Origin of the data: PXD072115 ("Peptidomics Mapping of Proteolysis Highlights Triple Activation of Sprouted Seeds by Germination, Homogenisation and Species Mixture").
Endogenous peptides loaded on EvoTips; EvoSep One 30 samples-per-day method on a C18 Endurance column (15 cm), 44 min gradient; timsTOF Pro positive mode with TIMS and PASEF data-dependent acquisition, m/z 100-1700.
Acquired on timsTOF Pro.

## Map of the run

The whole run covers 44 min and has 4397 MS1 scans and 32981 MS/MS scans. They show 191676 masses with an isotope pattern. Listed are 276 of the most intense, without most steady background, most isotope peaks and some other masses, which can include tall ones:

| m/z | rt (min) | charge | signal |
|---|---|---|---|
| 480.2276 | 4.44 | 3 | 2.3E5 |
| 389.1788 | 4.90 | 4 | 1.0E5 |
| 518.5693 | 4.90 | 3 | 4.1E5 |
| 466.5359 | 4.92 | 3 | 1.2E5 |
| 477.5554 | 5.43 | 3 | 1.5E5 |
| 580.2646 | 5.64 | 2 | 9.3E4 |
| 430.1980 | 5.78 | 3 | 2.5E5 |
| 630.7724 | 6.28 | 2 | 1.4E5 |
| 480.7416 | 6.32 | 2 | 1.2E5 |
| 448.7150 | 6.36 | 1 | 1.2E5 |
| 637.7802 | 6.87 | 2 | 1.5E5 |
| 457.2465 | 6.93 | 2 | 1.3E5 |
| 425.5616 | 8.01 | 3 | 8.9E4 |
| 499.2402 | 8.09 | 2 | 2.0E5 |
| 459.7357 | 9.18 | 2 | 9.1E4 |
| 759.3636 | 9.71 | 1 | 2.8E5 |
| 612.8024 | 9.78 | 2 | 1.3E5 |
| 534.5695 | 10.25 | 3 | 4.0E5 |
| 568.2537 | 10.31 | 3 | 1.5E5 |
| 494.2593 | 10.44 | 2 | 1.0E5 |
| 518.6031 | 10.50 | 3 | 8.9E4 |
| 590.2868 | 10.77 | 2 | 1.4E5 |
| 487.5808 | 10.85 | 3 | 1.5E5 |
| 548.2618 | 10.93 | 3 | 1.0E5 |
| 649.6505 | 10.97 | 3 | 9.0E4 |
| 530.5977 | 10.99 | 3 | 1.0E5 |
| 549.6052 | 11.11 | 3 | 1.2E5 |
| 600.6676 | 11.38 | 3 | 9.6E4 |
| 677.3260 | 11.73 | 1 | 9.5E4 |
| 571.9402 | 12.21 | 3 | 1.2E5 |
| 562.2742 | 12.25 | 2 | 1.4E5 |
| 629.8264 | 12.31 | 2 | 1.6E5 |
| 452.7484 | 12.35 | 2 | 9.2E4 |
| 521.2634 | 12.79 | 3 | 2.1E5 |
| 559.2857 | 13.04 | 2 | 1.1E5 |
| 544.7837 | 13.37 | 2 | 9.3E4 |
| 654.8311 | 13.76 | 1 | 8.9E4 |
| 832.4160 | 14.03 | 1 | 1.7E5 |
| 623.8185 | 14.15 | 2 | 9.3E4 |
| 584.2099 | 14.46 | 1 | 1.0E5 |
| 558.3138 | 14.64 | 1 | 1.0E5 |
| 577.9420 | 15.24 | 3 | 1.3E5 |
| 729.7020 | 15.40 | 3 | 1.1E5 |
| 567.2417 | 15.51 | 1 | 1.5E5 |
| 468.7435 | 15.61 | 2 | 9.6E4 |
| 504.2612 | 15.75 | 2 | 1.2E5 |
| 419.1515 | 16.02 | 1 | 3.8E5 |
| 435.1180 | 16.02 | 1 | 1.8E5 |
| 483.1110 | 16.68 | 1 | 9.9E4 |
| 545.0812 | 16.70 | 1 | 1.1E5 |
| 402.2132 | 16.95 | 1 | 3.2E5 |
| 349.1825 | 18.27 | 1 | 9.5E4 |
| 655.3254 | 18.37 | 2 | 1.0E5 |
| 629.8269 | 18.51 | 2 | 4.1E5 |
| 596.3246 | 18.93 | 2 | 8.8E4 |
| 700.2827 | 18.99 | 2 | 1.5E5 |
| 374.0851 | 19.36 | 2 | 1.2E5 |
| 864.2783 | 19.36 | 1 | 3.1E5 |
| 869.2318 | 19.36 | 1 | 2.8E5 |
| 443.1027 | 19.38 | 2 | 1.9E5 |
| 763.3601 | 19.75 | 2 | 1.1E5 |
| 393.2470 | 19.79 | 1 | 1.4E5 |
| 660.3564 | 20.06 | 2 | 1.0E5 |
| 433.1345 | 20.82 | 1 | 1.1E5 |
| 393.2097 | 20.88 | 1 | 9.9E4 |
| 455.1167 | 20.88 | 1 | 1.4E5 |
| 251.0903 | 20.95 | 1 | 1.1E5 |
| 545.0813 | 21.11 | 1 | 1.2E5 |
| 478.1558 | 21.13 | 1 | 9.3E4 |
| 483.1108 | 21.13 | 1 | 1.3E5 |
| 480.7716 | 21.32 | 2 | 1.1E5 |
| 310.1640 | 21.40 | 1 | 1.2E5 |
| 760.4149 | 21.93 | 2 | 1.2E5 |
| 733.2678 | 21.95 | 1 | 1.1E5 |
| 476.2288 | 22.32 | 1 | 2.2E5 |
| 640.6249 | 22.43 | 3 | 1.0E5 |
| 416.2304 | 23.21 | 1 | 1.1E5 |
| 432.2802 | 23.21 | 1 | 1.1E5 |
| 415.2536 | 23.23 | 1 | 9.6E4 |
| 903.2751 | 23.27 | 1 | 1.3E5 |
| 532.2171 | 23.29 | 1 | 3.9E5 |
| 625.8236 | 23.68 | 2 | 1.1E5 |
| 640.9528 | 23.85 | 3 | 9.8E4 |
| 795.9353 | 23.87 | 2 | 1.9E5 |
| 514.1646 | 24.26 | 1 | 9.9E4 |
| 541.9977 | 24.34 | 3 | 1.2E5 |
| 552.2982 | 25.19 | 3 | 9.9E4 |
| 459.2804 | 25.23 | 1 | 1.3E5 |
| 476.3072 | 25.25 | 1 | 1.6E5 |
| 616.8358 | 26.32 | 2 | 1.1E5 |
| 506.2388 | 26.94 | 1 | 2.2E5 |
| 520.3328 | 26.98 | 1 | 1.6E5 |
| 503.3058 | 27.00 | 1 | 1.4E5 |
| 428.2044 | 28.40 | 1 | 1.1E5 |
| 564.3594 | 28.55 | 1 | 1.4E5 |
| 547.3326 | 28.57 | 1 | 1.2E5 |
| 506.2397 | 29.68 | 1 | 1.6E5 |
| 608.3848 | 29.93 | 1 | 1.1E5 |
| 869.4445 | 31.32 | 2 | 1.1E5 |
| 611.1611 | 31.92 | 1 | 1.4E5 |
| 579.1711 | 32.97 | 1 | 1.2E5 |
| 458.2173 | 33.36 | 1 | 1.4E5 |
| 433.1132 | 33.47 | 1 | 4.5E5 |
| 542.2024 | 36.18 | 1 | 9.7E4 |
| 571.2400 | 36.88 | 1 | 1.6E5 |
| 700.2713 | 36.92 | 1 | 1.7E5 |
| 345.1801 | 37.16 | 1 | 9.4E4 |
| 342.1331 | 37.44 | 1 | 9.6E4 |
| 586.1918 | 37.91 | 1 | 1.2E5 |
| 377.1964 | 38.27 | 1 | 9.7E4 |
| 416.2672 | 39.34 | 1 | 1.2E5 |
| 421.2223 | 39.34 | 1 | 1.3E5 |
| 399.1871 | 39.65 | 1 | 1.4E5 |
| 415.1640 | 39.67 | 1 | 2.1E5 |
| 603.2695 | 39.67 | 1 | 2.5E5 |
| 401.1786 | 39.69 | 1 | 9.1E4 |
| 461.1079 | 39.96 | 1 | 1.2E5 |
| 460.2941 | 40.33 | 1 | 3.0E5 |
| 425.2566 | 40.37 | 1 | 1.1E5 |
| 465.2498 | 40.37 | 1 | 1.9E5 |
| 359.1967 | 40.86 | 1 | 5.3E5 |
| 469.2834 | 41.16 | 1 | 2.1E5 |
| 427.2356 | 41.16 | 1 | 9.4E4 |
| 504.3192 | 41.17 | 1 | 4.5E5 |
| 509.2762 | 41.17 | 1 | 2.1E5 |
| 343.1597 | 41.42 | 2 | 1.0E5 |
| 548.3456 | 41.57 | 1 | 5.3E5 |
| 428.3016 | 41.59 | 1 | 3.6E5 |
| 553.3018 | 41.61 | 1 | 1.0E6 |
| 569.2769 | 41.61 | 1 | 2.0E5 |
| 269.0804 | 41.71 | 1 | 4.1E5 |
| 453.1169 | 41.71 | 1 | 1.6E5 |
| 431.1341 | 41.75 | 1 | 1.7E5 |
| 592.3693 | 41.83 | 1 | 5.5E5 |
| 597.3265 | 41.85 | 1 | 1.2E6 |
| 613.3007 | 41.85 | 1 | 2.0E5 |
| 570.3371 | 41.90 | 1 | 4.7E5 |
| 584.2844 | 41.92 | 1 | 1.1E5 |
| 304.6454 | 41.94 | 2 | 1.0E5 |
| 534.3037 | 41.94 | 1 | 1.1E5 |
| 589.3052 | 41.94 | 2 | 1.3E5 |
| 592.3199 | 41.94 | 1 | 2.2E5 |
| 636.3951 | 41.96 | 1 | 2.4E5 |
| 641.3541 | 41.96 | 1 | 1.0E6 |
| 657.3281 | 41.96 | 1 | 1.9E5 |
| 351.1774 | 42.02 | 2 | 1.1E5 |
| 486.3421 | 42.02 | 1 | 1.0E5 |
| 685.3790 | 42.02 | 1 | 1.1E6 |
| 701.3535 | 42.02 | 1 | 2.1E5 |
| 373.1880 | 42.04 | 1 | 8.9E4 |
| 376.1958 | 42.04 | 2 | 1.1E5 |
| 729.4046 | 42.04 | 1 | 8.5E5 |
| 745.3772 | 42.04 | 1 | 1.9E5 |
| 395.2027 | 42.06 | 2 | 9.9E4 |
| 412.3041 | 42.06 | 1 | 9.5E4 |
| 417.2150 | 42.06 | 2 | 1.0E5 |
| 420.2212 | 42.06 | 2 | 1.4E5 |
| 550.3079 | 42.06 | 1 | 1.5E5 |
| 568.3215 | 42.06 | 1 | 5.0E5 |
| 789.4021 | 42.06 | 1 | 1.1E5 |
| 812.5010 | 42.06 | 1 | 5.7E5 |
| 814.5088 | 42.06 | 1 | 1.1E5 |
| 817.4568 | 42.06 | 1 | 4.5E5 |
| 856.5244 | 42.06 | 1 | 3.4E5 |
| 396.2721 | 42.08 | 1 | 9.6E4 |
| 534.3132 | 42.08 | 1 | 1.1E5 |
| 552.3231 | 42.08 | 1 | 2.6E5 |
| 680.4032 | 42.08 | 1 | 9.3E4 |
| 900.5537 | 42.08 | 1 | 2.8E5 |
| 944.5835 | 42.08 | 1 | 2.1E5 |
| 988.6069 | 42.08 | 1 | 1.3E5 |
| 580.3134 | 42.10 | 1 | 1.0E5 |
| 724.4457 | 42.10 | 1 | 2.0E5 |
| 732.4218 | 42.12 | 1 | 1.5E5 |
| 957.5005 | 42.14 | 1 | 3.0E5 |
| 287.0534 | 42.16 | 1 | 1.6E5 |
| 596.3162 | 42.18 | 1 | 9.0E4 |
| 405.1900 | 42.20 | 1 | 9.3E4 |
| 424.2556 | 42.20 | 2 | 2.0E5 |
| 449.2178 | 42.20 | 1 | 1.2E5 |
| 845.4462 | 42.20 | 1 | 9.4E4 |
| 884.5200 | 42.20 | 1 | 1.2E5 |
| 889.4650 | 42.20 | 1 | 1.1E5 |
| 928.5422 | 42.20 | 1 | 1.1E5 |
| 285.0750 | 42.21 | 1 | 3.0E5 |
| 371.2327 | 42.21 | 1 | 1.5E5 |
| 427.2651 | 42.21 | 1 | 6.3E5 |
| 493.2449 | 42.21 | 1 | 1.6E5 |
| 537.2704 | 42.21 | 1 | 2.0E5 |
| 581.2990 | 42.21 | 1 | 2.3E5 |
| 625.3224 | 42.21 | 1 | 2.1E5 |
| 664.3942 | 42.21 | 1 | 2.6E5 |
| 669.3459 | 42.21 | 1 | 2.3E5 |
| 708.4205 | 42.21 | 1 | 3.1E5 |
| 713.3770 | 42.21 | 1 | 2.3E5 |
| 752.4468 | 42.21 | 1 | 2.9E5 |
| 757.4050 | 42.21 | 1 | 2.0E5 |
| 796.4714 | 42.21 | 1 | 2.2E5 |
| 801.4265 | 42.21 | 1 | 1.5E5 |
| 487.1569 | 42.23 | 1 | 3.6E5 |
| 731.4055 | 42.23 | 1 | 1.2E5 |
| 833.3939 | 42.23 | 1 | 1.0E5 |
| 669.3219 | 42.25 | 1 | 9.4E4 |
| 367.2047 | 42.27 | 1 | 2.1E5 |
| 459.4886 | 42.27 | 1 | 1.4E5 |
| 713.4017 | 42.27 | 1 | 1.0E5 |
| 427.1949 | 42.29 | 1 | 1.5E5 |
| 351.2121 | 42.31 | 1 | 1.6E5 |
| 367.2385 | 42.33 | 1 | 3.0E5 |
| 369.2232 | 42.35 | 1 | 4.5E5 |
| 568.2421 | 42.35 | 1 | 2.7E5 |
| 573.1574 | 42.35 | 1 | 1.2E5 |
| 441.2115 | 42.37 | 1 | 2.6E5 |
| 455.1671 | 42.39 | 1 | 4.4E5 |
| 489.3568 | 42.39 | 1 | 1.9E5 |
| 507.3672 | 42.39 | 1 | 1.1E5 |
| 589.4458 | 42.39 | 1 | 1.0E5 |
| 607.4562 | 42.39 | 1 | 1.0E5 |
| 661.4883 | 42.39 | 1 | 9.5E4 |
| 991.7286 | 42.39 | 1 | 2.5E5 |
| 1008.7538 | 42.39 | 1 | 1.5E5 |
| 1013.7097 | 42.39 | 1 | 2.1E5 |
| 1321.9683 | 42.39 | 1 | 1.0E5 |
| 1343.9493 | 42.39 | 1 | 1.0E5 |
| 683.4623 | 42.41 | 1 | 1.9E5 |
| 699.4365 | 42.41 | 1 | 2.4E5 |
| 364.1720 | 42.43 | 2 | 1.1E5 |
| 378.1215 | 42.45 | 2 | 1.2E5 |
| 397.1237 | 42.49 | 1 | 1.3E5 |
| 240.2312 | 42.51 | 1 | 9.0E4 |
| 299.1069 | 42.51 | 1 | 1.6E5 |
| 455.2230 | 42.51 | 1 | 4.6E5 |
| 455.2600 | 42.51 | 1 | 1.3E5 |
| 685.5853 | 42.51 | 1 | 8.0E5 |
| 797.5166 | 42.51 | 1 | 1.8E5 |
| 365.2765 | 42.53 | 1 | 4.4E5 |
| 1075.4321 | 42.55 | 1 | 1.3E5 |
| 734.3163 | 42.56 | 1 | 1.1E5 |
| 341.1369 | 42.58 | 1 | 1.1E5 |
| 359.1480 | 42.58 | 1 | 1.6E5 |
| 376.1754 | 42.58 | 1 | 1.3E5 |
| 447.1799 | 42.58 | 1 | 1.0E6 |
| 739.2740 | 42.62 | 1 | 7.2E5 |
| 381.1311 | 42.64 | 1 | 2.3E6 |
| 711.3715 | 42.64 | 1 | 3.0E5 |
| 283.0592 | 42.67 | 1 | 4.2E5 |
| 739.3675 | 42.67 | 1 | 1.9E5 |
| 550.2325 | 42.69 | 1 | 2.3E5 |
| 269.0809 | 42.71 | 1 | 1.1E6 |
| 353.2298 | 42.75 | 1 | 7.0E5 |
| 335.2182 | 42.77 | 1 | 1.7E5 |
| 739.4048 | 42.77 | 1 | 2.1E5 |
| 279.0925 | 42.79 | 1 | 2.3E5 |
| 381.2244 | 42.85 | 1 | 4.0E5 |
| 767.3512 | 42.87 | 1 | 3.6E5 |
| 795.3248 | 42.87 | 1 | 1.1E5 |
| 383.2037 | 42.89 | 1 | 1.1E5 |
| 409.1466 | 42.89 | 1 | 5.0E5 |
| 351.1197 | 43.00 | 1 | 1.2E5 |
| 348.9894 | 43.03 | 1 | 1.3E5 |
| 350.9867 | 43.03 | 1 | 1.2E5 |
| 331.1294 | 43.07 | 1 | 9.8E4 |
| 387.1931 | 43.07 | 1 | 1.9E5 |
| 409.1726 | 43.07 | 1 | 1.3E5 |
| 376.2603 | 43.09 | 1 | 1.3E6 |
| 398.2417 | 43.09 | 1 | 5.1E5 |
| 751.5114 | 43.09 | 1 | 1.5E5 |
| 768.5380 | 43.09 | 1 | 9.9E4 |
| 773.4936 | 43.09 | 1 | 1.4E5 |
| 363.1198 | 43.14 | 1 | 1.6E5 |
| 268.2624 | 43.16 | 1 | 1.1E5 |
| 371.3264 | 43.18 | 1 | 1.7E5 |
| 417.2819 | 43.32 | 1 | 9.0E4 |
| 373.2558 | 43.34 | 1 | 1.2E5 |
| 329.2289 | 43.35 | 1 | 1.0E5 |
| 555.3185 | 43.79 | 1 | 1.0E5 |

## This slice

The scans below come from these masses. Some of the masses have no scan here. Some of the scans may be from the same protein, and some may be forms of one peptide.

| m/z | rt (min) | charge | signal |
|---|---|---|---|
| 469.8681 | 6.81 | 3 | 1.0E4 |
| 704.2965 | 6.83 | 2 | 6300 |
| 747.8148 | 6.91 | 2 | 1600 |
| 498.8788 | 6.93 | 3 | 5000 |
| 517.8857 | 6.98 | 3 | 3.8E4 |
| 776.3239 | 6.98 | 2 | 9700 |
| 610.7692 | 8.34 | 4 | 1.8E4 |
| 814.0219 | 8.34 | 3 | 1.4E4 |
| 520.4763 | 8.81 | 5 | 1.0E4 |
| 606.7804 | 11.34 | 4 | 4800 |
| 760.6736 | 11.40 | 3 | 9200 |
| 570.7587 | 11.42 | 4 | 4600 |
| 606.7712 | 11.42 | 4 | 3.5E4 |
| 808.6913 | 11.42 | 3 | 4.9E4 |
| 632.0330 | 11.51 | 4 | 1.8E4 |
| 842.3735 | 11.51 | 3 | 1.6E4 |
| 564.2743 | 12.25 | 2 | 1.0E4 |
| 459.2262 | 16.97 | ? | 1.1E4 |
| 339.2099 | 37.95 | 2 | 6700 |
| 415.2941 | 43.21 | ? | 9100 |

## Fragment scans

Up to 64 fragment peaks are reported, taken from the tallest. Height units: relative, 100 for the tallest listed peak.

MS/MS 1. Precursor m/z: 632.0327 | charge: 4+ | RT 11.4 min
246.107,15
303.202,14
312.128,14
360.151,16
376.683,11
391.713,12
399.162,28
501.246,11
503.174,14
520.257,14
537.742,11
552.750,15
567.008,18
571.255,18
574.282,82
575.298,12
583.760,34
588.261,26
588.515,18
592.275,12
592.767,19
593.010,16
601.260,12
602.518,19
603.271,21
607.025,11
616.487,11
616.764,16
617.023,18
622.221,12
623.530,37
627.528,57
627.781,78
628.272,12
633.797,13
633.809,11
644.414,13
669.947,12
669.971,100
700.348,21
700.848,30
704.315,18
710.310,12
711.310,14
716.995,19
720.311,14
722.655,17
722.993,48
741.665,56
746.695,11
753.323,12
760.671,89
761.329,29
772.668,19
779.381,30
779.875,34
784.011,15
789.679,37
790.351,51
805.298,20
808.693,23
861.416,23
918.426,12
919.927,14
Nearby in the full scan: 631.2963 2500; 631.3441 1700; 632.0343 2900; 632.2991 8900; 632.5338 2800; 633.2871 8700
Fragment assignments:
m/z 303.202: y3
m/z 700.348: y15++
m/z 779.381: y17++
m/z 574.282: y18+++
m/z 918.426: y19++
m/z 669.971: y21+++
m/z 722.655: y23+++
m/z 741.665: y24+++
m/z 760.671: y25+++
m/z 789.679: y26+++
m/z 808.693: y27+++
m/z 246.107: b3
m/z 360.151: b5
m/z 805.298: b10
m/z 399.162: b6-H2O
m/z 627.528: precursor-H2O++++
m/z 627.781: precursor-NH3++++
m/z 700.848: y15++ isotope
m/z 779.875: y17++ isotope
Candidate sequences:
#1 TGSGGGTGDDYGTHNTRGGGGMTGAVGK (prob. 90%)
Protein: Dehydrin DHN3 (DHN, A0A1S2Z0P8)

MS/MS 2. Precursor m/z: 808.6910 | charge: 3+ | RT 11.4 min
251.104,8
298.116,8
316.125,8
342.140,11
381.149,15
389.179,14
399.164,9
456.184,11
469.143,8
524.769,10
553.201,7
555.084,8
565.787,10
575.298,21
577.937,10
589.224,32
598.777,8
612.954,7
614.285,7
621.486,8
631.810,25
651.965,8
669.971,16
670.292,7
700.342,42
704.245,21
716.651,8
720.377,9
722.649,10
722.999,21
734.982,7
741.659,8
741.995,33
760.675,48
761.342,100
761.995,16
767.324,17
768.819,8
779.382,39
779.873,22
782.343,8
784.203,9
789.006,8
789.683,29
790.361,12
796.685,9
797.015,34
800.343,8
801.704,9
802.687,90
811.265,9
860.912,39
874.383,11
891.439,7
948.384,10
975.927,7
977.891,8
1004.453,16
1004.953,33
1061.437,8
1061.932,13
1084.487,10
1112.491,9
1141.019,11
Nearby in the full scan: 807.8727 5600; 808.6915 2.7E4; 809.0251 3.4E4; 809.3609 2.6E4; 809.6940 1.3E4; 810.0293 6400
Relative to scan 1, this peptide measures about 101.05 Da lighter. Recurring here: that scan's y15++, y17++, y25+++ and y26+++. Shifted by that mass: that scan's b10 to 704.245 (b9 here).
Fragment assignments:
m/z 720.377: y8
m/z 891.439: y11
m/z 631.810: y14++
m/z 700.342: y15++
m/z 779.382: y17++
m/z 860.912: y18++
m/z 975.927: y20++
m/z 1004.453: y21++
m/z 760.675: y25+++
m/z 789.683: y26+++
m/z 316.125: b5
m/z 589.224: b8
m/z 704.245: b9
m/z 767.324: b16++
m/z 1061.437: b24++
m/z 565.787: y13-H2O++
m/z 298.116: b5-H2O
m/z 399.164: b6-H2O
m/z 456.184: b7-H2O
m/z 802.687: precursor-H2O+++
m/z 1004.953: y21++ isotope
m/z 1061.932: b24++ isotope
Candidate sequences:
#1 GSGGGTGDDYGTHNTRGGGGMTGAVGK (prob. 90%)
Protein: Dehydrin DHN3 (DHN, A0A1S2Z0P8)

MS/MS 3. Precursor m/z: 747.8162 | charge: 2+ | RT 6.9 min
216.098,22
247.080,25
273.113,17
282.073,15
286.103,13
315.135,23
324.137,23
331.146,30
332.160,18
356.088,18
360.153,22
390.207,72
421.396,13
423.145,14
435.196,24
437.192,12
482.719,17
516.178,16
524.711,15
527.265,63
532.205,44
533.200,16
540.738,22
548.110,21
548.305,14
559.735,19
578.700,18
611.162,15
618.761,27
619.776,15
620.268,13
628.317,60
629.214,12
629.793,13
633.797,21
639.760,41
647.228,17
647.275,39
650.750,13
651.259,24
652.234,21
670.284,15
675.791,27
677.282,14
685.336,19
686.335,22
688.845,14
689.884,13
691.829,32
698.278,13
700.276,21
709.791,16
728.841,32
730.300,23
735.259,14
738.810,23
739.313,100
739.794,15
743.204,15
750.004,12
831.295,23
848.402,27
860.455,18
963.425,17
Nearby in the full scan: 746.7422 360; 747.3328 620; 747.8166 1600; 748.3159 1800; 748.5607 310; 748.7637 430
Fragment assignments:
m/z 390.207: y3
m/z 527.265: y4
m/z 628.317: y5
m/z 685.336: y6
m/z 848.402: y7
m/z 963.425: y8
m/z 618.761: y11++
m/z 647.275: y12++
m/z 675.791: y13++
m/z 360.153: b5
m/z 532.205: b7
m/z 647.228: b8
m/z 559.735: y10-NH3++
m/z 629.214: b8-H2O
m/z 652.234: b14-NH3++
m/z 738.810: precursor-H2O++
m/z 739.313: precursor-NH3++
m/z 216.098: int. NT
Candidate sequences:
#1 SGGGTGDDYGTHNTR (prob. 99%)
Protein: Dehydrin DHN3 (DHN, A0A1S2Z0P8)

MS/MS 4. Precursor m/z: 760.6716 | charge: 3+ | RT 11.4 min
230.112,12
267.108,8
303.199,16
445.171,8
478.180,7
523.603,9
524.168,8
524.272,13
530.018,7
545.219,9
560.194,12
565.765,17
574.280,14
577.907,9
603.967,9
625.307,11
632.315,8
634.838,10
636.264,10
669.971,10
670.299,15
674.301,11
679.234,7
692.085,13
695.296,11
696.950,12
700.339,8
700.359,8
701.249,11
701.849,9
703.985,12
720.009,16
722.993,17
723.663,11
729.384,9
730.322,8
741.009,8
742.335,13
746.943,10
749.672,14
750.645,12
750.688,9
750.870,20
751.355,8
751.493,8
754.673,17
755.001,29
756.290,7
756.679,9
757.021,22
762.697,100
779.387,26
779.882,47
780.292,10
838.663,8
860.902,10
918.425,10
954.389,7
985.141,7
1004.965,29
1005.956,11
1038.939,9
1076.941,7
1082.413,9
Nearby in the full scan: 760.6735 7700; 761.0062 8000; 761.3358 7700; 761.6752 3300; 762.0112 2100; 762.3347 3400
Compared with scan 2, the neutral mass is about 144.06 Da lighter. The two peak together, so the shorter may have broken off the longer in the ion source. The peaks in common include that scan's y15++, y17++ and y18++. Moved by the same mass, divided by the ion's charge: scan 2's b8 to 445.171 (b6 here), b9 to 560.194 (b7 here), b16++ to 695.296 (b14++ here).
Fragment assignments:
m/z 303.199: y3
m/z 524.272: y12++
m/z 700.339: y15++
m/z 750.870: y16++
m/z 779.387: y17++
m/z 860.902: y18++
m/z 918.425: y19++
m/z 445.171: b6
m/z 560.194: b7
m/z 780.292: b9
m/z 695.296: b14++
m/z 1038.939: b23++
m/z 754.673: precursor-H2O+++
m/z 755.001: precursor-NH3+++
m/z 230.112: int. TGA
m/z 779.882: y17++ isotope
Candidate sequences:
#1 GGGTGDDYGTHNTRGGGGMTGAVGK (prob. 90%)
Protein: Dehydrin DHN3 (DHN, A0A1S2Z0P8)

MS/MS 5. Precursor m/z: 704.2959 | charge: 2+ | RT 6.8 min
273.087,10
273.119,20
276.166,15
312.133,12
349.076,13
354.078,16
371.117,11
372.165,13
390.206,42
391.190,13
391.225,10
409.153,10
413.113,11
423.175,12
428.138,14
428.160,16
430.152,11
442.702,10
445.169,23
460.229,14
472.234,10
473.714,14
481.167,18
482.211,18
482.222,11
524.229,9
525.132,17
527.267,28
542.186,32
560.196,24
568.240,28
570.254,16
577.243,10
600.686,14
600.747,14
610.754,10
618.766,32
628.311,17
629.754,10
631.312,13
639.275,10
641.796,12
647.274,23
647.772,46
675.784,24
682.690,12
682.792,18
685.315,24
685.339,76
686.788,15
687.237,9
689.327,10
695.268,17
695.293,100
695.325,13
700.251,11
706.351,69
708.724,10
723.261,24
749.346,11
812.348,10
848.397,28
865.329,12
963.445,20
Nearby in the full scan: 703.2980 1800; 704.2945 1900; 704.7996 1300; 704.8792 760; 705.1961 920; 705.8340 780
Against scan 3, this peptide measures about 87.04 Da lighter. The peaks in common include that scan's y4, y5, y6, y7, y8, y11++, y12++ and y13++. Moved by the same mass: that scan's b5 to 273.119 (b4 here), b7 to 445.169 (b6 here), b8 to 560.196 (b7 here).
Fragment assignments:
m/z 276.166: y2
m/z 390.206: y3
m/z 527.267: y4
m/z 628.311: y5
m/z 685.339: y6
m/z 848.397: y7
m/z 963.445: y8
m/z 482.222: y8++
m/z 568.240: y10++
m/z 618.766: y11++
m/z 647.274: y12++
m/z 675.784: y13++
m/z 273.119: b4
m/z 445.169: b6
m/z 560.196: b7
m/z 723.261: b8
m/z 312.133: b5-H2O
m/z 542.186: b7-H2O
m/z 695.293: precursor-H2O++
Candidate sequences:
#1 GGGTGDDYGTHNTR (prob. 99%)
Protein: Dehydrin DHN3 (DHN, A0A1S2Z0P8)

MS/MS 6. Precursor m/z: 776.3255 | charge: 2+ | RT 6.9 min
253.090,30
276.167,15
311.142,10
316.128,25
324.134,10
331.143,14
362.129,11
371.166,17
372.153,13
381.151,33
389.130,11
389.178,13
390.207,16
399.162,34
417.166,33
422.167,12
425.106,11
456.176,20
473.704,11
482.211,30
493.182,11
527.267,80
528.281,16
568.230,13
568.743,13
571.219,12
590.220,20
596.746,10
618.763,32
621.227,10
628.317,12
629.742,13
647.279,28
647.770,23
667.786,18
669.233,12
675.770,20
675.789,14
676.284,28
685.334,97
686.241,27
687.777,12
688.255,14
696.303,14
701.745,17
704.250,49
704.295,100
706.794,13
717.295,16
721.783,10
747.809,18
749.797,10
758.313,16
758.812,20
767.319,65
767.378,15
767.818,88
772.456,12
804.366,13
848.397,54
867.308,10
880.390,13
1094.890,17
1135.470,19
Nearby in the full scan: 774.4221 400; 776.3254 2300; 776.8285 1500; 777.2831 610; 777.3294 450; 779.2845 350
Relative to scan 3, the neutral mass is about 57.02 Da heavier. The peaks in common include scan 3's y3, y4, y5, y6, y7, y11++, y12++ and y13++. Shifted by that mass: scan 3's b5 to 417.166 (b6 here), b8 to 704.250 (b9 here).
Fragment assignments:
m/z 276.167: y2
m/z 390.207: y3
m/z 527.267: y4
m/z 628.317: y5
m/z 685.334: y6
m/z 848.397: y7
m/z 482.211: y8++
m/z 1135.470: y10
m/z 618.763: y11++
m/z 647.279: y12++
m/z 675.789: y13++
m/z 704.295: y14++
m/z 747.809: y15++
m/z 316.128: b5
m/z 417.166: b6
m/z 704.250: b9
m/z 867.308: b10
m/z 473.704: y8-NH3++
m/z 399.162: b6-H2O
m/z 456.176: b7-H2O
m/z 571.219: b8-H2O
m/z 686.241: b9-H2O
m/z 629.742: b14-H2O++
m/z 389.178: a6
m/z 767.319: precursor-H2O++
m/z 767.818: precursor-NH3++
m/z 389.130: int. TGDD
Candidate sequences:
#1 GSGGGTGDDYGTHNTR (prob. 99%)
Protein: Dehydrin DHN3 (DHN, A0A1S2Z0P8)

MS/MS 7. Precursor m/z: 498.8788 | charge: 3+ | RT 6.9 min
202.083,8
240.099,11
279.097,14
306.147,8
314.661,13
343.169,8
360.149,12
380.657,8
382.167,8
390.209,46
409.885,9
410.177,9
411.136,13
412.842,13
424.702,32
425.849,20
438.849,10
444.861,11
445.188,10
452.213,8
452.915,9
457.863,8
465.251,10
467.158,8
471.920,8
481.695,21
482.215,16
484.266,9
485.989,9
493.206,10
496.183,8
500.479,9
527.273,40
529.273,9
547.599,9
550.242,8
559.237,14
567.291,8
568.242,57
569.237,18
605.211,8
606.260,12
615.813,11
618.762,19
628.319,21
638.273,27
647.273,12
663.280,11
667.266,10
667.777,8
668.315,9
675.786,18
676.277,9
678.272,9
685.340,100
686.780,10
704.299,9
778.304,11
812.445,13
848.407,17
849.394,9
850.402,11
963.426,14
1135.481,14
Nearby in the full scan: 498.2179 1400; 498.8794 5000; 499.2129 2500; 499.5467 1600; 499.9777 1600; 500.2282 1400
The same neutral mass as scan 3, in a different charge state and at about the same time. The peaks in common include that scan's y4, y5, y6, y7, y8, y11++, y12++ and y13++.
Fragment assignments:
m/z 390.209: y3
m/z 527.273: y4
m/z 628.319: y5
m/z 314.661: y5++
m/z 685.340: y6
m/z 343.169: y6++
m/z 848.407: y7
m/z 424.702: y7++
m/z 963.426: y8
m/z 482.215: y8++
m/z 1135.481: y10
m/z 568.242: y10++
m/z 618.762: y11++
m/z 647.273: y12++
m/z 675.786: y13++
m/z 704.299: y14++
m/z 202.083: b3
m/z 360.149: b5
m/z 306.147: y5-NH3++
m/z 668.315: y6-NH3
m/z 559.237: y10-H2O++
m/z 638.273: y12-H2O++
m/z 667.266: y13-NH3++
m/z 493.206: precursor-NH3+++
m/z 279.097: int. DY
m/z 410.177: int. GTHN
Candidate sequences:
#1 SGGGTGDDYGTHNTR (prob. 99%)
Protein: Dehydrin DHN3 (DHN, A0A1S2Z0P8)

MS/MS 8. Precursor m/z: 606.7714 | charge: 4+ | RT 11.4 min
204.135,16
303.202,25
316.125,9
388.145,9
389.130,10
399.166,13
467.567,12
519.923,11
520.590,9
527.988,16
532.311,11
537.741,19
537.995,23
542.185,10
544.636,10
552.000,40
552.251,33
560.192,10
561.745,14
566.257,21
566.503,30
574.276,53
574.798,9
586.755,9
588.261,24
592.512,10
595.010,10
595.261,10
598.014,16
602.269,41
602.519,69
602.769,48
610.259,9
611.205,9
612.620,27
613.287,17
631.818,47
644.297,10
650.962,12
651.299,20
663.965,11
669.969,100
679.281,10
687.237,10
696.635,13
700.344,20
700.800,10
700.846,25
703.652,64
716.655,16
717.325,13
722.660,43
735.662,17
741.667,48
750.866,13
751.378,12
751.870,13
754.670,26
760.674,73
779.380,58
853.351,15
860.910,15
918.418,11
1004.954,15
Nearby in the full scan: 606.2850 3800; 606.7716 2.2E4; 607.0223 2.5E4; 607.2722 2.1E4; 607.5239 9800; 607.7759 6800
Same neutral mass as scan 2, at another charge and at about the same time. Shared peaks include that scan's b5, y14++, y15++, y17++, y18++ and y25+++.
Fragment assignments:
m/z 204.135: y2
m/z 303.202: y3
m/z 532.311: y6
m/z 574.798: y13++
m/z 631.818: y14++
m/z 700.344: y15++
m/z 750.866: y16++
m/z 779.380: y17++
m/z 519.923: y17+++
m/z 860.910: y18++
m/z 574.276: y18+++
m/z 918.418: y19++
m/z 612.620: y19+++
m/z 650.962: y20+++
m/z 669.969: y21+++
m/z 703.652: y22+++
m/z 722.660: y23+++
m/z 741.667: y24+++
m/z 760.674: y25+++
m/z 592.512: y26++++
m/z 316.125: b5
m/z 399.166: b6-H2O
m/z 602.269: precursor-H2O++++
m/z 602.519: precursor-NH3++++
m/z 389.130: int. TGDD
m/z 602.769: precursor-NH3++++ isotope
m/z 651.299: y20+++ isotope
m/z 700.846: y15++ isotope
Candidate sequences:
#1 GSGGGTGDDYGTHNTRGGGGMTGAVGK (prob. 99%)
Protein: Dehydrin DHN3 (DHN, A0A1S2Z0P8)

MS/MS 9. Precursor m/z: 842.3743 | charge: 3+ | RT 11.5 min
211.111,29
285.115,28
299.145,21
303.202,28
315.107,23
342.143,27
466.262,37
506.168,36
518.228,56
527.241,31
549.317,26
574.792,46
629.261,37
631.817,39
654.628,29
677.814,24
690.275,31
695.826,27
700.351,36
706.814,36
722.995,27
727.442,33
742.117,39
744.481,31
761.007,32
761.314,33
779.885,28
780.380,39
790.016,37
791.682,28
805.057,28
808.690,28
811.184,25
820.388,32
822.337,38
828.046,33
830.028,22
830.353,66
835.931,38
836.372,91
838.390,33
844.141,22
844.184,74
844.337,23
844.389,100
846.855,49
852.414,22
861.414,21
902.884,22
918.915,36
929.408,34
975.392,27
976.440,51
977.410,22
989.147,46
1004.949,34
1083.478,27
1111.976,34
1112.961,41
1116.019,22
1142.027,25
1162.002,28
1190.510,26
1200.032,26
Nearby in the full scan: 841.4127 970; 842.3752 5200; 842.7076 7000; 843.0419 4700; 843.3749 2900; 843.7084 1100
Same neutral mass as scan 1, at another charge and at about the same time. Shared peaks include scan 1's y3, y15++ and y27+++.
Fragment assignments:
m/z 303.202: y3
m/z 574.792: y13++
m/z 631.817: y14++
m/z 700.351: y15++
m/z 1083.478: y23++
m/z 808.690: y27+++
m/z 518.228: b7
m/z 690.275: b9
m/z 1111.976: b25++
m/z 852.414: y18-NH3++
m/z 285.115: b4-H2O
m/z 342.143: b5-H2O
m/z 836.372: precursor-H2O+++
Candidate sequences:
#1 TGSGGGTGDDYGTHNTRGGGGMTGAVGK (prob. 85%)
Protein: Dehydrin DHN3 (DHN, A0A1S2Z0P8)

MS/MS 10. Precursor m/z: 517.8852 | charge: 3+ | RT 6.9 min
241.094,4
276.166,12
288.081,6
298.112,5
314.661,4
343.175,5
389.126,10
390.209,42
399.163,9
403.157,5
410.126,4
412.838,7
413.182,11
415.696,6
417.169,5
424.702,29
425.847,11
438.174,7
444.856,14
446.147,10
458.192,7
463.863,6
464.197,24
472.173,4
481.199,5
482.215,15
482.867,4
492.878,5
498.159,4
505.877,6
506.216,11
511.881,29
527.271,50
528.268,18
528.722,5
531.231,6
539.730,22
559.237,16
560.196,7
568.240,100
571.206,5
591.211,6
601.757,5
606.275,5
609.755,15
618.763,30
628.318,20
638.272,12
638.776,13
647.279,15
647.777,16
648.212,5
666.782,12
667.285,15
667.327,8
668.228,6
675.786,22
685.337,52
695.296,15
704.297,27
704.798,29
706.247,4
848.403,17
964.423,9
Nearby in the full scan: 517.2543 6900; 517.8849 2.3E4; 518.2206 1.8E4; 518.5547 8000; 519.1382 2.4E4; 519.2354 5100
The same neutral mass as scan 6, in a different charge state and at about the same time. Shared peaks include that scan's y5, y6, y7, y8++, y11++, y12++, y13++ and y14++.
Fragment assignments:
m/z 276.166: y2
m/z 390.209: y3
m/z 527.271: y4
m/z 628.318: y5
m/z 314.661: y5++
m/z 685.337: y6
m/z 343.175: y6++
m/z 848.403: y7
m/z 424.702: y7++
m/z 482.215: y8++
m/z 539.730: y9++
m/z 568.240: y10++
m/z 618.763: y11++
m/z 647.279: y12++
m/z 675.786: y13++
m/z 704.297: y14++
m/z 417.169: b6
m/z 667.327: y6-H2O
m/z 415.696: y7-H2O++
m/z 559.237: y10-H2O++
m/z 609.755: y11-H2O++
m/z 638.272: y12-H2O++
m/z 666.782: y13-H2O++
m/z 695.296: y14-H2O++
m/z 241.094: b4-H2O
m/z 298.112: b5-H2O
m/z 399.163: b6-H2O
m/z 571.206: b8-H2O
m/z 511.881: precursor-H2O+++
m/z 288.081: int. GDD
m/z 638.776: y12-H2O++ isotope
m/z 647.777: y12++ isotope
m/z 667.285: y13-H2O++ isotope
m/z 704.798: y14++ isotope
Candidate sequences:
#1 GSGGGTGDDYGTHNTR (prob. 99%)
Protein: Dehydrin DHN3 (DHN, A0A1S2Z0P8)

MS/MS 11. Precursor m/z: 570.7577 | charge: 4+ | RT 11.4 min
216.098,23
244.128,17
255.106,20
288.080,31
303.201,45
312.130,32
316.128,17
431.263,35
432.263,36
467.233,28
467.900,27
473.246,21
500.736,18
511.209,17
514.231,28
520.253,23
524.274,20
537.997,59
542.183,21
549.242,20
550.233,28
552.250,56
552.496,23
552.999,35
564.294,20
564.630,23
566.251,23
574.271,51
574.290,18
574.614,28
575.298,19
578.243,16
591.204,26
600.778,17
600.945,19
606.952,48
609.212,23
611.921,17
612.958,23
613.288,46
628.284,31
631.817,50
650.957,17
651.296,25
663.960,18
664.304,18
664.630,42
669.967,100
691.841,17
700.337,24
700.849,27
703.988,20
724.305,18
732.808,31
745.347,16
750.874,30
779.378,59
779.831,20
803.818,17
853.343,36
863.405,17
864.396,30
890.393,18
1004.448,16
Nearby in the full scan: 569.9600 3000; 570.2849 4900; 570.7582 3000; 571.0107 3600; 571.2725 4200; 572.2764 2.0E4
Same neutral mass as scan 4, in a different charge state and at about the same time. Recurring here: scan 4's y3, y12++, y15++, y16++ and y17++.
Fragment assignments:
m/z 303.201: y3
m/z 431.263: y5
m/z 524.274: y12++
m/z 631.817: y14++
m/z 700.337: y15++
m/z 467.233: y15+++
m/z 750.874: y16++
m/z 779.378: y17++
m/z 574.271: y18+++
m/z 650.957: y20+++
m/z 1004.448: y21++
m/z 669.967: y21+++
m/z 691.841: y15-NH3++
m/z 255.106: b4-H2O
m/z 312.130: b5-H2O
m/z 542.183: b7-H2O
m/z 566.251: precursor-H2O++++
m/z 216.098: int. GGT
m/z 288.080: int. GDD
m/z 651.296: y20+++ isotope
Candidate sequences:
#1 GGGTGDDYGTHNTRGGGGMTGAVGK (prob. 90%)
Protein: Dehydrin DHN3 (DHN, A0A1S2Z0P8)

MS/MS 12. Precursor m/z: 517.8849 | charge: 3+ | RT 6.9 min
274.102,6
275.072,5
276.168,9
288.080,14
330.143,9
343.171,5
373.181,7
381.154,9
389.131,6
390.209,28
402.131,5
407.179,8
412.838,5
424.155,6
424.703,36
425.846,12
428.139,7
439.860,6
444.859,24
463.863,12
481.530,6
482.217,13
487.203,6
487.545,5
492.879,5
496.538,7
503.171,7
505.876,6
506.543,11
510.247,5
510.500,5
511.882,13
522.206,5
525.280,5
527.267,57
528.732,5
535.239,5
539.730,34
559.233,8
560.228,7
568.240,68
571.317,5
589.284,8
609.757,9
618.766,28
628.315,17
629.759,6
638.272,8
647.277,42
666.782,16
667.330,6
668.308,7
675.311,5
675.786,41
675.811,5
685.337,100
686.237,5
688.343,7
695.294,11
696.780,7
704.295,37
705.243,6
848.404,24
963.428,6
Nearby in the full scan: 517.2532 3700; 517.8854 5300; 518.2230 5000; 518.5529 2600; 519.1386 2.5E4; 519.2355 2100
Same precursor as scan 10 and at about the same time. Recurring here: scan 10's y7++, y8++, y9++, y10++, y11++, y12++, y13++ and y14++.
Fragment assignments:
m/z 276.168: y2
m/z 390.209: y3
m/z 527.267: y4
m/z 628.315: y5
m/z 685.337: y6
m/z 343.171: y6++
m/z 848.404: y7
m/z 424.703: y7++
m/z 963.428: y8
m/z 482.217: y8++
m/z 539.730: y9++
m/z 568.240: y10++
m/z 618.766: y11++
m/z 647.277: y12++
m/z 675.786: y13++
m/z 704.295: y14++
m/z 373.181: y3-NH3
m/z 667.330: y6-H2O
m/z 668.308: y6-NH3
m/z 559.233: y10-H2O++
m/z 609.757: y11-H2O++
m/z 638.272: y12-H2O++
m/z 666.782: y13-H2O++
m/z 695.294: y14-H2O++
m/z 686.237: b9-H2O
m/z 511.882: precursor-H2O+++
m/z 274.102: int. TGD
m/z 288.080: int. GDD
m/z 389.131: int. TGDD
Candidate sequences:
#1 GSGGGTGDDYGTHNTR (prob. 99%)
Protein: Dehydrin DHN3 (DHN, A0A1S2Z0P8)

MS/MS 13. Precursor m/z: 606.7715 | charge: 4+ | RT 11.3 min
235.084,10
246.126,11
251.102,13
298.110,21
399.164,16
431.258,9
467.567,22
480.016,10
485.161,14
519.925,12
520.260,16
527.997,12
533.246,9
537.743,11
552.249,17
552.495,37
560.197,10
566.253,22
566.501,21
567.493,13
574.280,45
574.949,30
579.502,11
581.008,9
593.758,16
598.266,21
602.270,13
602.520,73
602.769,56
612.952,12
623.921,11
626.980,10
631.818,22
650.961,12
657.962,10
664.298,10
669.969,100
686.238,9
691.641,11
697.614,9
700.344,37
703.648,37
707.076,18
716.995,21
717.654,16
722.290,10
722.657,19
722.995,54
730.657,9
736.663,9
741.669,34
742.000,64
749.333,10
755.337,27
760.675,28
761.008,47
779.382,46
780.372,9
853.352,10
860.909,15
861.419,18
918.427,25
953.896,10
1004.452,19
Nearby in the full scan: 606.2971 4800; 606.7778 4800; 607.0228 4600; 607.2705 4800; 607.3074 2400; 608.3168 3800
Same precursor as scan 8 and at about the same time. Shared peaks include scan 8's y18+++, y19++, y20+++, y21+++, y22+++, y23+++, y24+++ and y25+++.
Fragment assignments:
m/z 431.258: y5
m/z 631.818: y14++
m/z 700.344: y15++
m/z 779.382: y17++
m/z 519.925: y17+++
m/z 860.909: y18++
m/z 574.280: y18+++
m/z 918.427: y19++
m/z 650.961: y20+++
m/z 1004.452: y21++
m/z 669.969: y21+++
m/z 703.648: y22+++
m/z 722.657: y23+++
m/z 741.669: y24+++
m/z 760.675: y25+++
m/z 298.110: b5-H2O
m/z 399.164: b6-H2O
m/z 686.238: b9-H2O
m/z 602.270: precursor-H2O++++
m/z 602.520: precursor-NH3++++
m/z 520.260: y17+++ isotope
m/z 602.769: precursor-NH3++++ isotope
m/z 742.000: y24+++ isotope
m/z 761.008: y25+++ isotope
Candidate sequences:
#1 GSGGGTGDDYGTHNTRGGGGMTGAVGK (prob. 90%)
Protein: Dehydrin DHN3 (DHN, A0A1S2Z0P8)

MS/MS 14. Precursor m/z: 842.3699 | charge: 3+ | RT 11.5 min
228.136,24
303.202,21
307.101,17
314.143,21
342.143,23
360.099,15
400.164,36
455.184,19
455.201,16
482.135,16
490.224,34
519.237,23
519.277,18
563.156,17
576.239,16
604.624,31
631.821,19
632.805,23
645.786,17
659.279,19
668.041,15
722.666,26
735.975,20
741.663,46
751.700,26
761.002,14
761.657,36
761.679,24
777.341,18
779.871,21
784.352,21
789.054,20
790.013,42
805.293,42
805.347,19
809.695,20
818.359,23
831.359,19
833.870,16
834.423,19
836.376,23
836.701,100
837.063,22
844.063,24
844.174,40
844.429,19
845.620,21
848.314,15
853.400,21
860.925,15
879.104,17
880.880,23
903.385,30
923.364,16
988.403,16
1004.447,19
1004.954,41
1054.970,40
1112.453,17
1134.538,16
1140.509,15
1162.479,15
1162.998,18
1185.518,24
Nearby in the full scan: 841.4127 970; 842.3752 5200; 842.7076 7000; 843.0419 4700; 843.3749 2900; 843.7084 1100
Against scan 13, this peptide measures about 101.03 Da heavier. Shared peaks include that scan's y14++, y18++ and y21++.
Fragment assignments:
m/z 303.202: y3
m/z 834.423: y10
m/z 631.821: y14++
m/z 860.925: y18++
m/z 1004.447: y21++
m/z 1054.970: y22++
m/z 1140.509: y25++
m/z 805.293: b10
m/z 903.385: b20++
m/z 342.143: b5-H2O
m/z 923.364: b21-NH3++
m/z 988.403: b22-H2O++
m/z 836.376: precursor-H2O+++
m/z 836.701: precursor-NH3+++
m/z 228.136: int. GAV
m/z 1004.954: y21++ isotope
Candidate sequences:
#1 TGSGGGTGDDYGTHNTRGGGGMTGAVGK (prob. 90%)
Protein: Dehydrin DHN3 (DHN, A0A1S2Z0P8)

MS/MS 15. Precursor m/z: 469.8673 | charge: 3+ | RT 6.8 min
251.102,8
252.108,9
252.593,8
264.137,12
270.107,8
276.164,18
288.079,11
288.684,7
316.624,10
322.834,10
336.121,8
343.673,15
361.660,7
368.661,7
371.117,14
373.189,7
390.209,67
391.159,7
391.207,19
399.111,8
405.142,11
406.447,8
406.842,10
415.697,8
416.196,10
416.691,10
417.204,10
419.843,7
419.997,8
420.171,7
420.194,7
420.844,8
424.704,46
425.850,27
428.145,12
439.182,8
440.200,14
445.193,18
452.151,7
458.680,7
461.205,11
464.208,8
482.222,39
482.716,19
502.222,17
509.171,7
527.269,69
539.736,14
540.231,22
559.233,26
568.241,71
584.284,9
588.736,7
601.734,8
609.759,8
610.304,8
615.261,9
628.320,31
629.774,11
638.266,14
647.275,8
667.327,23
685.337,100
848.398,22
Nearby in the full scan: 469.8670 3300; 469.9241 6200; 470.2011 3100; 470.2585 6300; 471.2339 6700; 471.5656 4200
Same neutral mass as scan 5, at another charge and at about the same time. Recurring here: scan 5's y3, y4, y5, y6, y7, y8++, y10++ and y12++.
Fragment assignments:
m/z 276.164: y2
m/z 390.209: y3
m/z 527.269: y4
m/z 264.137: y4++
m/z 628.320: y5
m/z 685.337: y6
m/z 848.398: y7
m/z 424.704: y7++
m/z 482.222: y8++
m/z 539.736: y9++
m/z 568.241: y10++
m/z 647.275: y12++
m/z 610.304: y5-H2O
m/z 667.327: y6-H2O
m/z 415.697: y7-H2O++
m/z 559.233: y10-H2O++
m/z 609.759: y11-H2O++
m/z 638.266: y12-H2O++
m/z 252.108: int. HN
m/z 336.121: int. DYG
Candidate sequences:
#1 GGGTGDDYGTHNTR (prob. 99%)
Protein: Dehydrin DHN3 (DHN, A0A1S2Z0P8)

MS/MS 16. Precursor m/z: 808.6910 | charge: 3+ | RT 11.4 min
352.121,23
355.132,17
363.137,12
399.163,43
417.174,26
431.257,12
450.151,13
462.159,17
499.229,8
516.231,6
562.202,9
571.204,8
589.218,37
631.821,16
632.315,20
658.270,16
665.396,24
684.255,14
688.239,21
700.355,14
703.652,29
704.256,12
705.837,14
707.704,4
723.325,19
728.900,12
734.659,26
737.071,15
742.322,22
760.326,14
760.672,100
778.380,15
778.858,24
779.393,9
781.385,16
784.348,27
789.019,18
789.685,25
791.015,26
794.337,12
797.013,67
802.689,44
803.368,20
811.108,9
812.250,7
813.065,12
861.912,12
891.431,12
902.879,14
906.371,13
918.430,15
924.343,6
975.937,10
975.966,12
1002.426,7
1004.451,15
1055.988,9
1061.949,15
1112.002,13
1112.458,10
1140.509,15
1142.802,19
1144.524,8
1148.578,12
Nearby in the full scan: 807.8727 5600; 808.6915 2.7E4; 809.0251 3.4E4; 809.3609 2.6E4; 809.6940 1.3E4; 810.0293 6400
The same precursor as scan 2 and at about the same time. Recurring here: scan 2's y11, y14++, y15++, y17++, y20++, y21++, y25+++ and y26+++.
Fragment assignments:
m/z 431.257: y5
m/z 891.431: y11
m/z 1148.578: y13
m/z 631.821: y14++
m/z 700.355: y15++
m/z 779.393: y17++
m/z 918.430: y19++
m/z 975.937: y20++
m/z 1004.451: y21++
m/z 1112.002: y24++
m/z 1140.509: y25++
m/z 760.672: y25+++
m/z 789.685: y26+++
m/z 417.174: b6
m/z 589.218: b8
m/z 704.256: b9
m/z 924.343: b11
m/z 399.163: b6-H2O
m/z 571.204: b8-H2O
m/z 802.689: precursor-H2O+++
Candidate sequences:
#1 GSGGGTGDDYGTHNTRGGGGMTGAVGK (prob. 99%)
Protein: Dehydrin DHN3 (DHN, A0A1S2Z0P8)

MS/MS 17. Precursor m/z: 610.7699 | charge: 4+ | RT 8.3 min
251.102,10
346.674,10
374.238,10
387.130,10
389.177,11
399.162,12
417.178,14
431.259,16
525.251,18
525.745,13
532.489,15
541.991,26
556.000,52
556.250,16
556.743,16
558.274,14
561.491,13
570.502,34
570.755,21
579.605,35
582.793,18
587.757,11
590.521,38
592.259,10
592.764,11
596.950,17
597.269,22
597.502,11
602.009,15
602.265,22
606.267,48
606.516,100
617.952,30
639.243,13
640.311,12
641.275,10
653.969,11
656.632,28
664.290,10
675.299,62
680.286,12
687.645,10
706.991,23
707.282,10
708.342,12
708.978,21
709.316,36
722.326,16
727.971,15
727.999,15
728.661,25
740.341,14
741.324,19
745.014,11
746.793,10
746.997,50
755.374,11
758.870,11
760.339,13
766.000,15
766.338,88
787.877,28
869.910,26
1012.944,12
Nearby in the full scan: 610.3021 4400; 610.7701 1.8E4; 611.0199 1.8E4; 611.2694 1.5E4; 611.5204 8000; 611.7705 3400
Relative to scan 13, this peptide measures about 15.99 Da heavier. The peaks in common include that scan's y5. Moved by the same mass, divided by the ion's charge: scan 13's y15++ to 708.342, y17+++ to 525.251, y18+++ to 579.605, y21+++ to 675.299, y22+++ to 708.978.
Fragment assignments:
m/z 374.238: y4
m/z 431.259: y5
m/z 582.793: y13++
m/z 708.342: y15++
m/z 758.870: y16++
m/z 525.251: y17+++
m/z 579.605: y18+++
m/z 617.952: y19+++
m/z 675.299: y21+++
m/z 708.978: y22+++
m/z 727.999: y23+++
m/z 746.997: y24+++
m/z 766.000: y25+++
m/z 417.178: b6
m/z 399.162: b6-H2O
m/z 389.177: a6
m/z 606.267: precursor-H2O++++
m/z 606.516: precursor-NH3++++
m/z 709.316: y22+++ isotope
Candidate sequences:
#1 GSGGGTGDDYGTHNTRGGGGM(+15.99)TGAVGK (prob. 99%)
Protein: Dehydrin DHN3 (DHN, A0A1S2Z0P8)

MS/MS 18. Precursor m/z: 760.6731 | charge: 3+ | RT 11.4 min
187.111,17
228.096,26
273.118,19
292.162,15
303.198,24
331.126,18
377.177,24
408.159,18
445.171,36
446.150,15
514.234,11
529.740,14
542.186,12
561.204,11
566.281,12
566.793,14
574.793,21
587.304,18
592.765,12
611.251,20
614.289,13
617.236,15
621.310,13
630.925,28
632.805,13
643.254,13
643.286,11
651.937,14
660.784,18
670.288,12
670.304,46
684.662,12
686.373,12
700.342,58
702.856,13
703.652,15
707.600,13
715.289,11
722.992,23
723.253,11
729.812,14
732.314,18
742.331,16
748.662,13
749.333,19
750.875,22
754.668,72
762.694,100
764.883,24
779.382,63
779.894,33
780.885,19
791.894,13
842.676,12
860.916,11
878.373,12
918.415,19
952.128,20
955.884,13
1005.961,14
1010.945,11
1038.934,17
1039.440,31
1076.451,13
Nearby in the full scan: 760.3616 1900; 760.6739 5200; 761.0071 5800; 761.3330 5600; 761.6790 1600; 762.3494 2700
The same neutral mass as scan 11, in a different charge state and at about the same time. Recurring here: scan 11's y3, y15++, y16++ and y17++.
Fragment assignments:
m/z 303.198: y3
m/z 574.793: y13++
m/z 700.342: y15++
m/z 750.875: y16++
m/z 779.382: y17++
m/z 860.916: y18++
m/z 918.415: y19++
m/z 703.652: y22+++
m/z 273.118: b4
m/z 445.171: b6
m/z 723.253: b8
m/z 617.236: b13++
m/z 1038.934: b23++
m/z 187.111: y2-NH3
m/z 566.281: y13-NH3++
m/z 542.186: b7-H2O
m/z 715.289: b15-NH3++
m/z 754.668: precursor-H2O+++
m/z 1039.440: b23++ isotope
Candidate sequences:
#1 GGGTGDDYGTHNTRGGGGMTGAVGK (prob. 90%)
Protein: Dehydrin DHN3 (DHN, A0A1S2Z0P8)

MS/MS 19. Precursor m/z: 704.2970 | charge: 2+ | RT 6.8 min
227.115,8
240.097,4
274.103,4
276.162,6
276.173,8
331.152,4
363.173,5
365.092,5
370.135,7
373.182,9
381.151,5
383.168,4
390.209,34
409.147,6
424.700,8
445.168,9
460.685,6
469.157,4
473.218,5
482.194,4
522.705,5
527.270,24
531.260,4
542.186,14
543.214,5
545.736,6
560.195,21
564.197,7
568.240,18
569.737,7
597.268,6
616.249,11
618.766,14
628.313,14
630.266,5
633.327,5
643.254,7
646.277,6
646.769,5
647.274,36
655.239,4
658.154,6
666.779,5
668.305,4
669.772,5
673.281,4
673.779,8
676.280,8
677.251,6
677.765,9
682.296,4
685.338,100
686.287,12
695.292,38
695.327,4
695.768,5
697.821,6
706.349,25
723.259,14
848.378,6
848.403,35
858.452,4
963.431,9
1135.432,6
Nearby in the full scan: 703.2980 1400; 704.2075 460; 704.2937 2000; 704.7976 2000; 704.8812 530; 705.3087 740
The same neutral mass as scan 15, in a different charge state and at about the same time. Shared peaks include scan 15's y3, y4, y5, y6, y7, y7++, y10++ and y12++.
Fragment assignments:
m/z 276.162: y2
m/z 390.209: y3
m/z 527.270: y4
m/z 628.313: y5
m/z 685.338: y6
m/z 848.403: y7
m/z 424.700: y7++
m/z 963.431: y8
m/z 568.240: y10++
m/z 618.766: y11++
m/z 647.274: y12++
m/z 445.168: b6
m/z 560.195: b7
m/z 723.259: b8
m/z 373.182: y3-NH3
m/z 668.305: y6-NH3
m/z 473.218: y8-H2O++
m/z 666.779: y13-H2O++
m/z 542.186: b7-H2O
m/z 695.292: precursor-H2O++
m/z 274.103: int. TGD
Candidate sequences:
#1 GGGTGDDYGTHNTR (prob. 99%)
Protein: Dehydrin DHN3 (DHN, A0A1S2Z0P8)

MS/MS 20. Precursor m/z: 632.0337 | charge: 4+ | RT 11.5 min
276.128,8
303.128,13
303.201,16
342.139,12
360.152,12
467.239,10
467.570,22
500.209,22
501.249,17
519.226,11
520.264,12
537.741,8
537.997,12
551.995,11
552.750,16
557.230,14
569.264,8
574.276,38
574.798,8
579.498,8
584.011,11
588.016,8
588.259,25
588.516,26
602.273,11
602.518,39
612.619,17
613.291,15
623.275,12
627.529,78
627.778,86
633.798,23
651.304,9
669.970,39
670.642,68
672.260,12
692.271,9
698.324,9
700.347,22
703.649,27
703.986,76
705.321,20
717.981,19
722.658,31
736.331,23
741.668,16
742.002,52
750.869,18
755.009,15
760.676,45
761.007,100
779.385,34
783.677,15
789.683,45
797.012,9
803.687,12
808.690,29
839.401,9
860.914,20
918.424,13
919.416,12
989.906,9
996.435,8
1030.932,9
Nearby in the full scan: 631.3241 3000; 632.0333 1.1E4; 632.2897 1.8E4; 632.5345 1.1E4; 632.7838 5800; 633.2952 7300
Same precursor as scan 1 and at about the same time. Shared peaks include that scan's y18+++, y19++, y21+++, y23+++, y24+++, y25+++, y26+++ and y27+++.
Fragment assignments:
m/z 303.201: y3
m/z 574.798: y13++
m/z 700.347: y15++
m/z 467.239: y15+++
m/z 750.869: y16++
m/z 779.385: y17++
m/z 860.914: y18++
m/z 574.276: y18+++
m/z 918.424: y19++
m/z 612.619: y19+++
m/z 669.970: y21+++
m/z 703.649: y22+++
m/z 722.658: y23+++
m/z 741.668: y24+++
m/z 760.676: y25+++
m/z 789.683: y26+++
m/z 808.690: y27+++
m/z 303.128: b4
m/z 360.152: b5
m/z 342.139: b5-H2O
m/z 500.209: b7-H2O
m/z 557.230: b8-H2O
m/z 672.260: b9-H2O
m/z 627.529: precursor-H2O++++
m/z 627.778: precursor-NH3++++
m/z 761.007: y25+++ isotope
Candidate sequences:
#1 TGSGGGTGDDYGTHNTRGGGGMTGAVGK (prob. 99%)
Protein: Dehydrin DHN3 (DHN, A0A1S2Z0P8)

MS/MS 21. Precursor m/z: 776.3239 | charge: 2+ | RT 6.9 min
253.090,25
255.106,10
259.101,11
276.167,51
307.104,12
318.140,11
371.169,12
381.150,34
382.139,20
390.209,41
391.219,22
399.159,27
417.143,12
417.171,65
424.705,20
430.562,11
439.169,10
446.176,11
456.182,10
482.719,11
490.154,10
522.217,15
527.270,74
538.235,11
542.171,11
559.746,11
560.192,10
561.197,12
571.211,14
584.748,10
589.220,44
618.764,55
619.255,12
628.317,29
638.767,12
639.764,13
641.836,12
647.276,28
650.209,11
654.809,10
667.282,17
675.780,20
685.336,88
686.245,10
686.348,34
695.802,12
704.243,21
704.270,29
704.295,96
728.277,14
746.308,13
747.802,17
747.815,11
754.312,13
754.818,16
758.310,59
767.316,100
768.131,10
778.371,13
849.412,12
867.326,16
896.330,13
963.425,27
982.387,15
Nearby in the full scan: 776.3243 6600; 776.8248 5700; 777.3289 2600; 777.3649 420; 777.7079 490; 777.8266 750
Same neutral mass as scan 12, in a different charge state and at about the same time. Shared peaks include that scan's y4, y5, y6, y8, y11++, y12++, y13++ and y14++.
Fragment assignments:
m/z 276.167: y2
m/z 390.209: y3
m/z 527.270: y4
m/z 628.317: y5
m/z 685.336: y6
m/z 963.425: y8
m/z 618.764: y11++
m/z 647.276: y12++
m/z 675.780: y13++
m/z 704.295: y14++
m/z 747.815: y15++
m/z 259.101: b4
m/z 417.171: b6
m/z 589.220: b8
m/z 704.243: b9
m/z 638.767: y12-NH3++
m/z 667.282: y13-NH3++
m/z 399.159: b6-H2O
m/z 456.182: b7-H2O
m/z 571.211: b8-H2O
m/z 686.245: b9-H2O
m/z 767.316: precursor-H2O++
Candidate sequences:
#1 GSGGGTGDDYGTHNTR (prob. 99%)
Protein: Dehydrin DHN3 (DHN, A0A1S2Z0P8)

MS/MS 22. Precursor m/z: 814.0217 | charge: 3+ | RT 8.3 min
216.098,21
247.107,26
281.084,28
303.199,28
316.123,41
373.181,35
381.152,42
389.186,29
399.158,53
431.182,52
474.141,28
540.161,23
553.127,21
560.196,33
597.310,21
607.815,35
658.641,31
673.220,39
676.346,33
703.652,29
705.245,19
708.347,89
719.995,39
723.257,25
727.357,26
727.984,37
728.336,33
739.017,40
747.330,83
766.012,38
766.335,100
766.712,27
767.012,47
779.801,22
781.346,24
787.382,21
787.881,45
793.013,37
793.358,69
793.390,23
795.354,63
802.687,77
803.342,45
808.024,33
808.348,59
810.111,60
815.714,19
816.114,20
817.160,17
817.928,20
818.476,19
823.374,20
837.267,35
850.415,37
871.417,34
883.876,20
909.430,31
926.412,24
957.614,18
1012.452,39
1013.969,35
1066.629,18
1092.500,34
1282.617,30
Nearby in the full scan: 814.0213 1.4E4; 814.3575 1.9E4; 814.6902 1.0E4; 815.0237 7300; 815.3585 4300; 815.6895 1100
Against scan 13, this peptide measures about 15.99 Da heavier. Moved by the same mass, divided by the ion's charge: scan 13's y15++ to 708.347, y17++ to 787.382, y19++ to 926.412, y21++ to 1012.452, y25+++ to 766.012.
Fragment assignments:
m/z 303.199: y3
m/z 793.390: y9
m/z 850.415: y10
m/z 708.347: y15++
m/z 787.382: y17++
m/z 926.412: y19++
m/z 1012.452: y21++
m/z 766.012: y25+++
m/z 316.123: b5
m/z 676.346: y15-CH4SO++
m/z 399.158: b6-H2O
m/z 808.024: precursor-H2O+++
m/z 808.348: precursor-NH3+++
Candidate sequences:
#1 GSGGGTGDDYGTHNTRGGGGM(+15.99)TGAVGK (prob. 90%)
Protein: Dehydrin DHN3 (DHN, A0A1S2Z0P8)

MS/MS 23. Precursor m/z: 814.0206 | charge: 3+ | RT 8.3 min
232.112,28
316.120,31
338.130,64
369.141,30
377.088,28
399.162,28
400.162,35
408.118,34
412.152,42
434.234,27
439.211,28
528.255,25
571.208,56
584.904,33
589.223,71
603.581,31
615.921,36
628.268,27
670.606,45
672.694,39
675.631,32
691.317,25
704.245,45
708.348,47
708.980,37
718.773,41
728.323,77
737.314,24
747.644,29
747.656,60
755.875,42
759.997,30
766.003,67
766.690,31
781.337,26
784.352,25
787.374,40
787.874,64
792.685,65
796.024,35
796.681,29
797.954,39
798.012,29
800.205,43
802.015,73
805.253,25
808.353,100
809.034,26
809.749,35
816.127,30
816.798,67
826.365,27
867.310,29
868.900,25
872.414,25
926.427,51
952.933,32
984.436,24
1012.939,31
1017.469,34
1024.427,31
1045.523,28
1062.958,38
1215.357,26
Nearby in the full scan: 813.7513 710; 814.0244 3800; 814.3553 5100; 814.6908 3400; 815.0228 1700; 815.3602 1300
Same precursor as scan 22 and at about the same time. Recurring here: scan 22's b5, y15++, y17++, y19++ and y25+++.
Fragment assignments:
m/z 708.348: y15++
m/z 787.374: y17++
m/z 868.900: y18++
m/z 926.427: y19++
m/z 1062.958: y22++
m/z 766.003: y25+++
m/z 316.120: b5
m/z 589.223: b8
m/z 704.245: b9
m/z 867.310: b10
m/z 1045.523: y12-H2O
m/z 399.162: b6-H2O
m/z 571.208: b8-H2O
m/z 792.685: precursor-CH4SO+++
m/z 808.353: precursor-NH3+++
m/z 787.874: y17++ isotope
Candidate sequences:
#1 GSGGGTGDDYGTHNTRGGGGM(+15.99)TGAVGK (prob. 60%)
Protein: Dehydrin DHN3 (DHN, A0A1S2Z0P8), if the peptide is right

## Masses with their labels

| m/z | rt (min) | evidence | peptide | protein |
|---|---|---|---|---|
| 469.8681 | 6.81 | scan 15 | GGGTGDDYGTHNTR | DHN |
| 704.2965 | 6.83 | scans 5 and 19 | GGGTGDDYGTHNTR | DHN |
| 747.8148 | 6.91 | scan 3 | SGGGTGDDYGTHNTR | DHN |
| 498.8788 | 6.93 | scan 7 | SGGGTGDDYGTHNTR | DHN |
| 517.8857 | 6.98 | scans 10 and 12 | GSGGGTGDDYGTHNTR | DHN |
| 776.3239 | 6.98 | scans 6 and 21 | GSGGGTGDDYGTHNTR | DHN |
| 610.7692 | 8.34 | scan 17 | GSGGGTGDDYGTHNTRGGGGM(+15.99)TGAVGK | DHN |
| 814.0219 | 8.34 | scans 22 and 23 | GSGGGTGDDYGTHNTRGGGGM(+15.99)TGAVGK | DHN |
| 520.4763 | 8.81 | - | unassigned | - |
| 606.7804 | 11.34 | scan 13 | GSGGGTGDDYGTHNTRGGGGMTGAVGK | DHN |
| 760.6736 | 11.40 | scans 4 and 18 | GGGTGDDYGTHNTRGGGGMTGAVGK | DHN |
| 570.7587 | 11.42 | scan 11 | GGGTGDDYGTHNTRGGGGMTGAVGK | DHN |
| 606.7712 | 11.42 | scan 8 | GSGGGTGDDYGTHNTRGGGGMTGAVGK | DHN |
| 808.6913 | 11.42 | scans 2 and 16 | GSGGGTGDDYGTHNTRGGGGMTGAVGK | DHN |
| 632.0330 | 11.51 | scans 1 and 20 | TGSGGGTGDDYGTHNTRGGGGMTGAVGK | DHN |
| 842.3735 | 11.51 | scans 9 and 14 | TGSGGGTGDDYGTHNTRGGGGMTGAVGK | DHN |
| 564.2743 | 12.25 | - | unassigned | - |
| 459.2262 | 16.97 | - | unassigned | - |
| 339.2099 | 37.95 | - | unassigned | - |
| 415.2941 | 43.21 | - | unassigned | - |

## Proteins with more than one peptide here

- Scans 1, 2, 3, 4, 5, 6, 7, 8, 9, 10, 11, 12, 13, 14, 15, 16, 17, 18, 19, 20, 21 and 22: 6 peptides of Dehydrin DHN3 (DHN, A0A1S2Z0P8). These scans cover residues 76-103 of its 196 residues. Scan 23 may belong here too.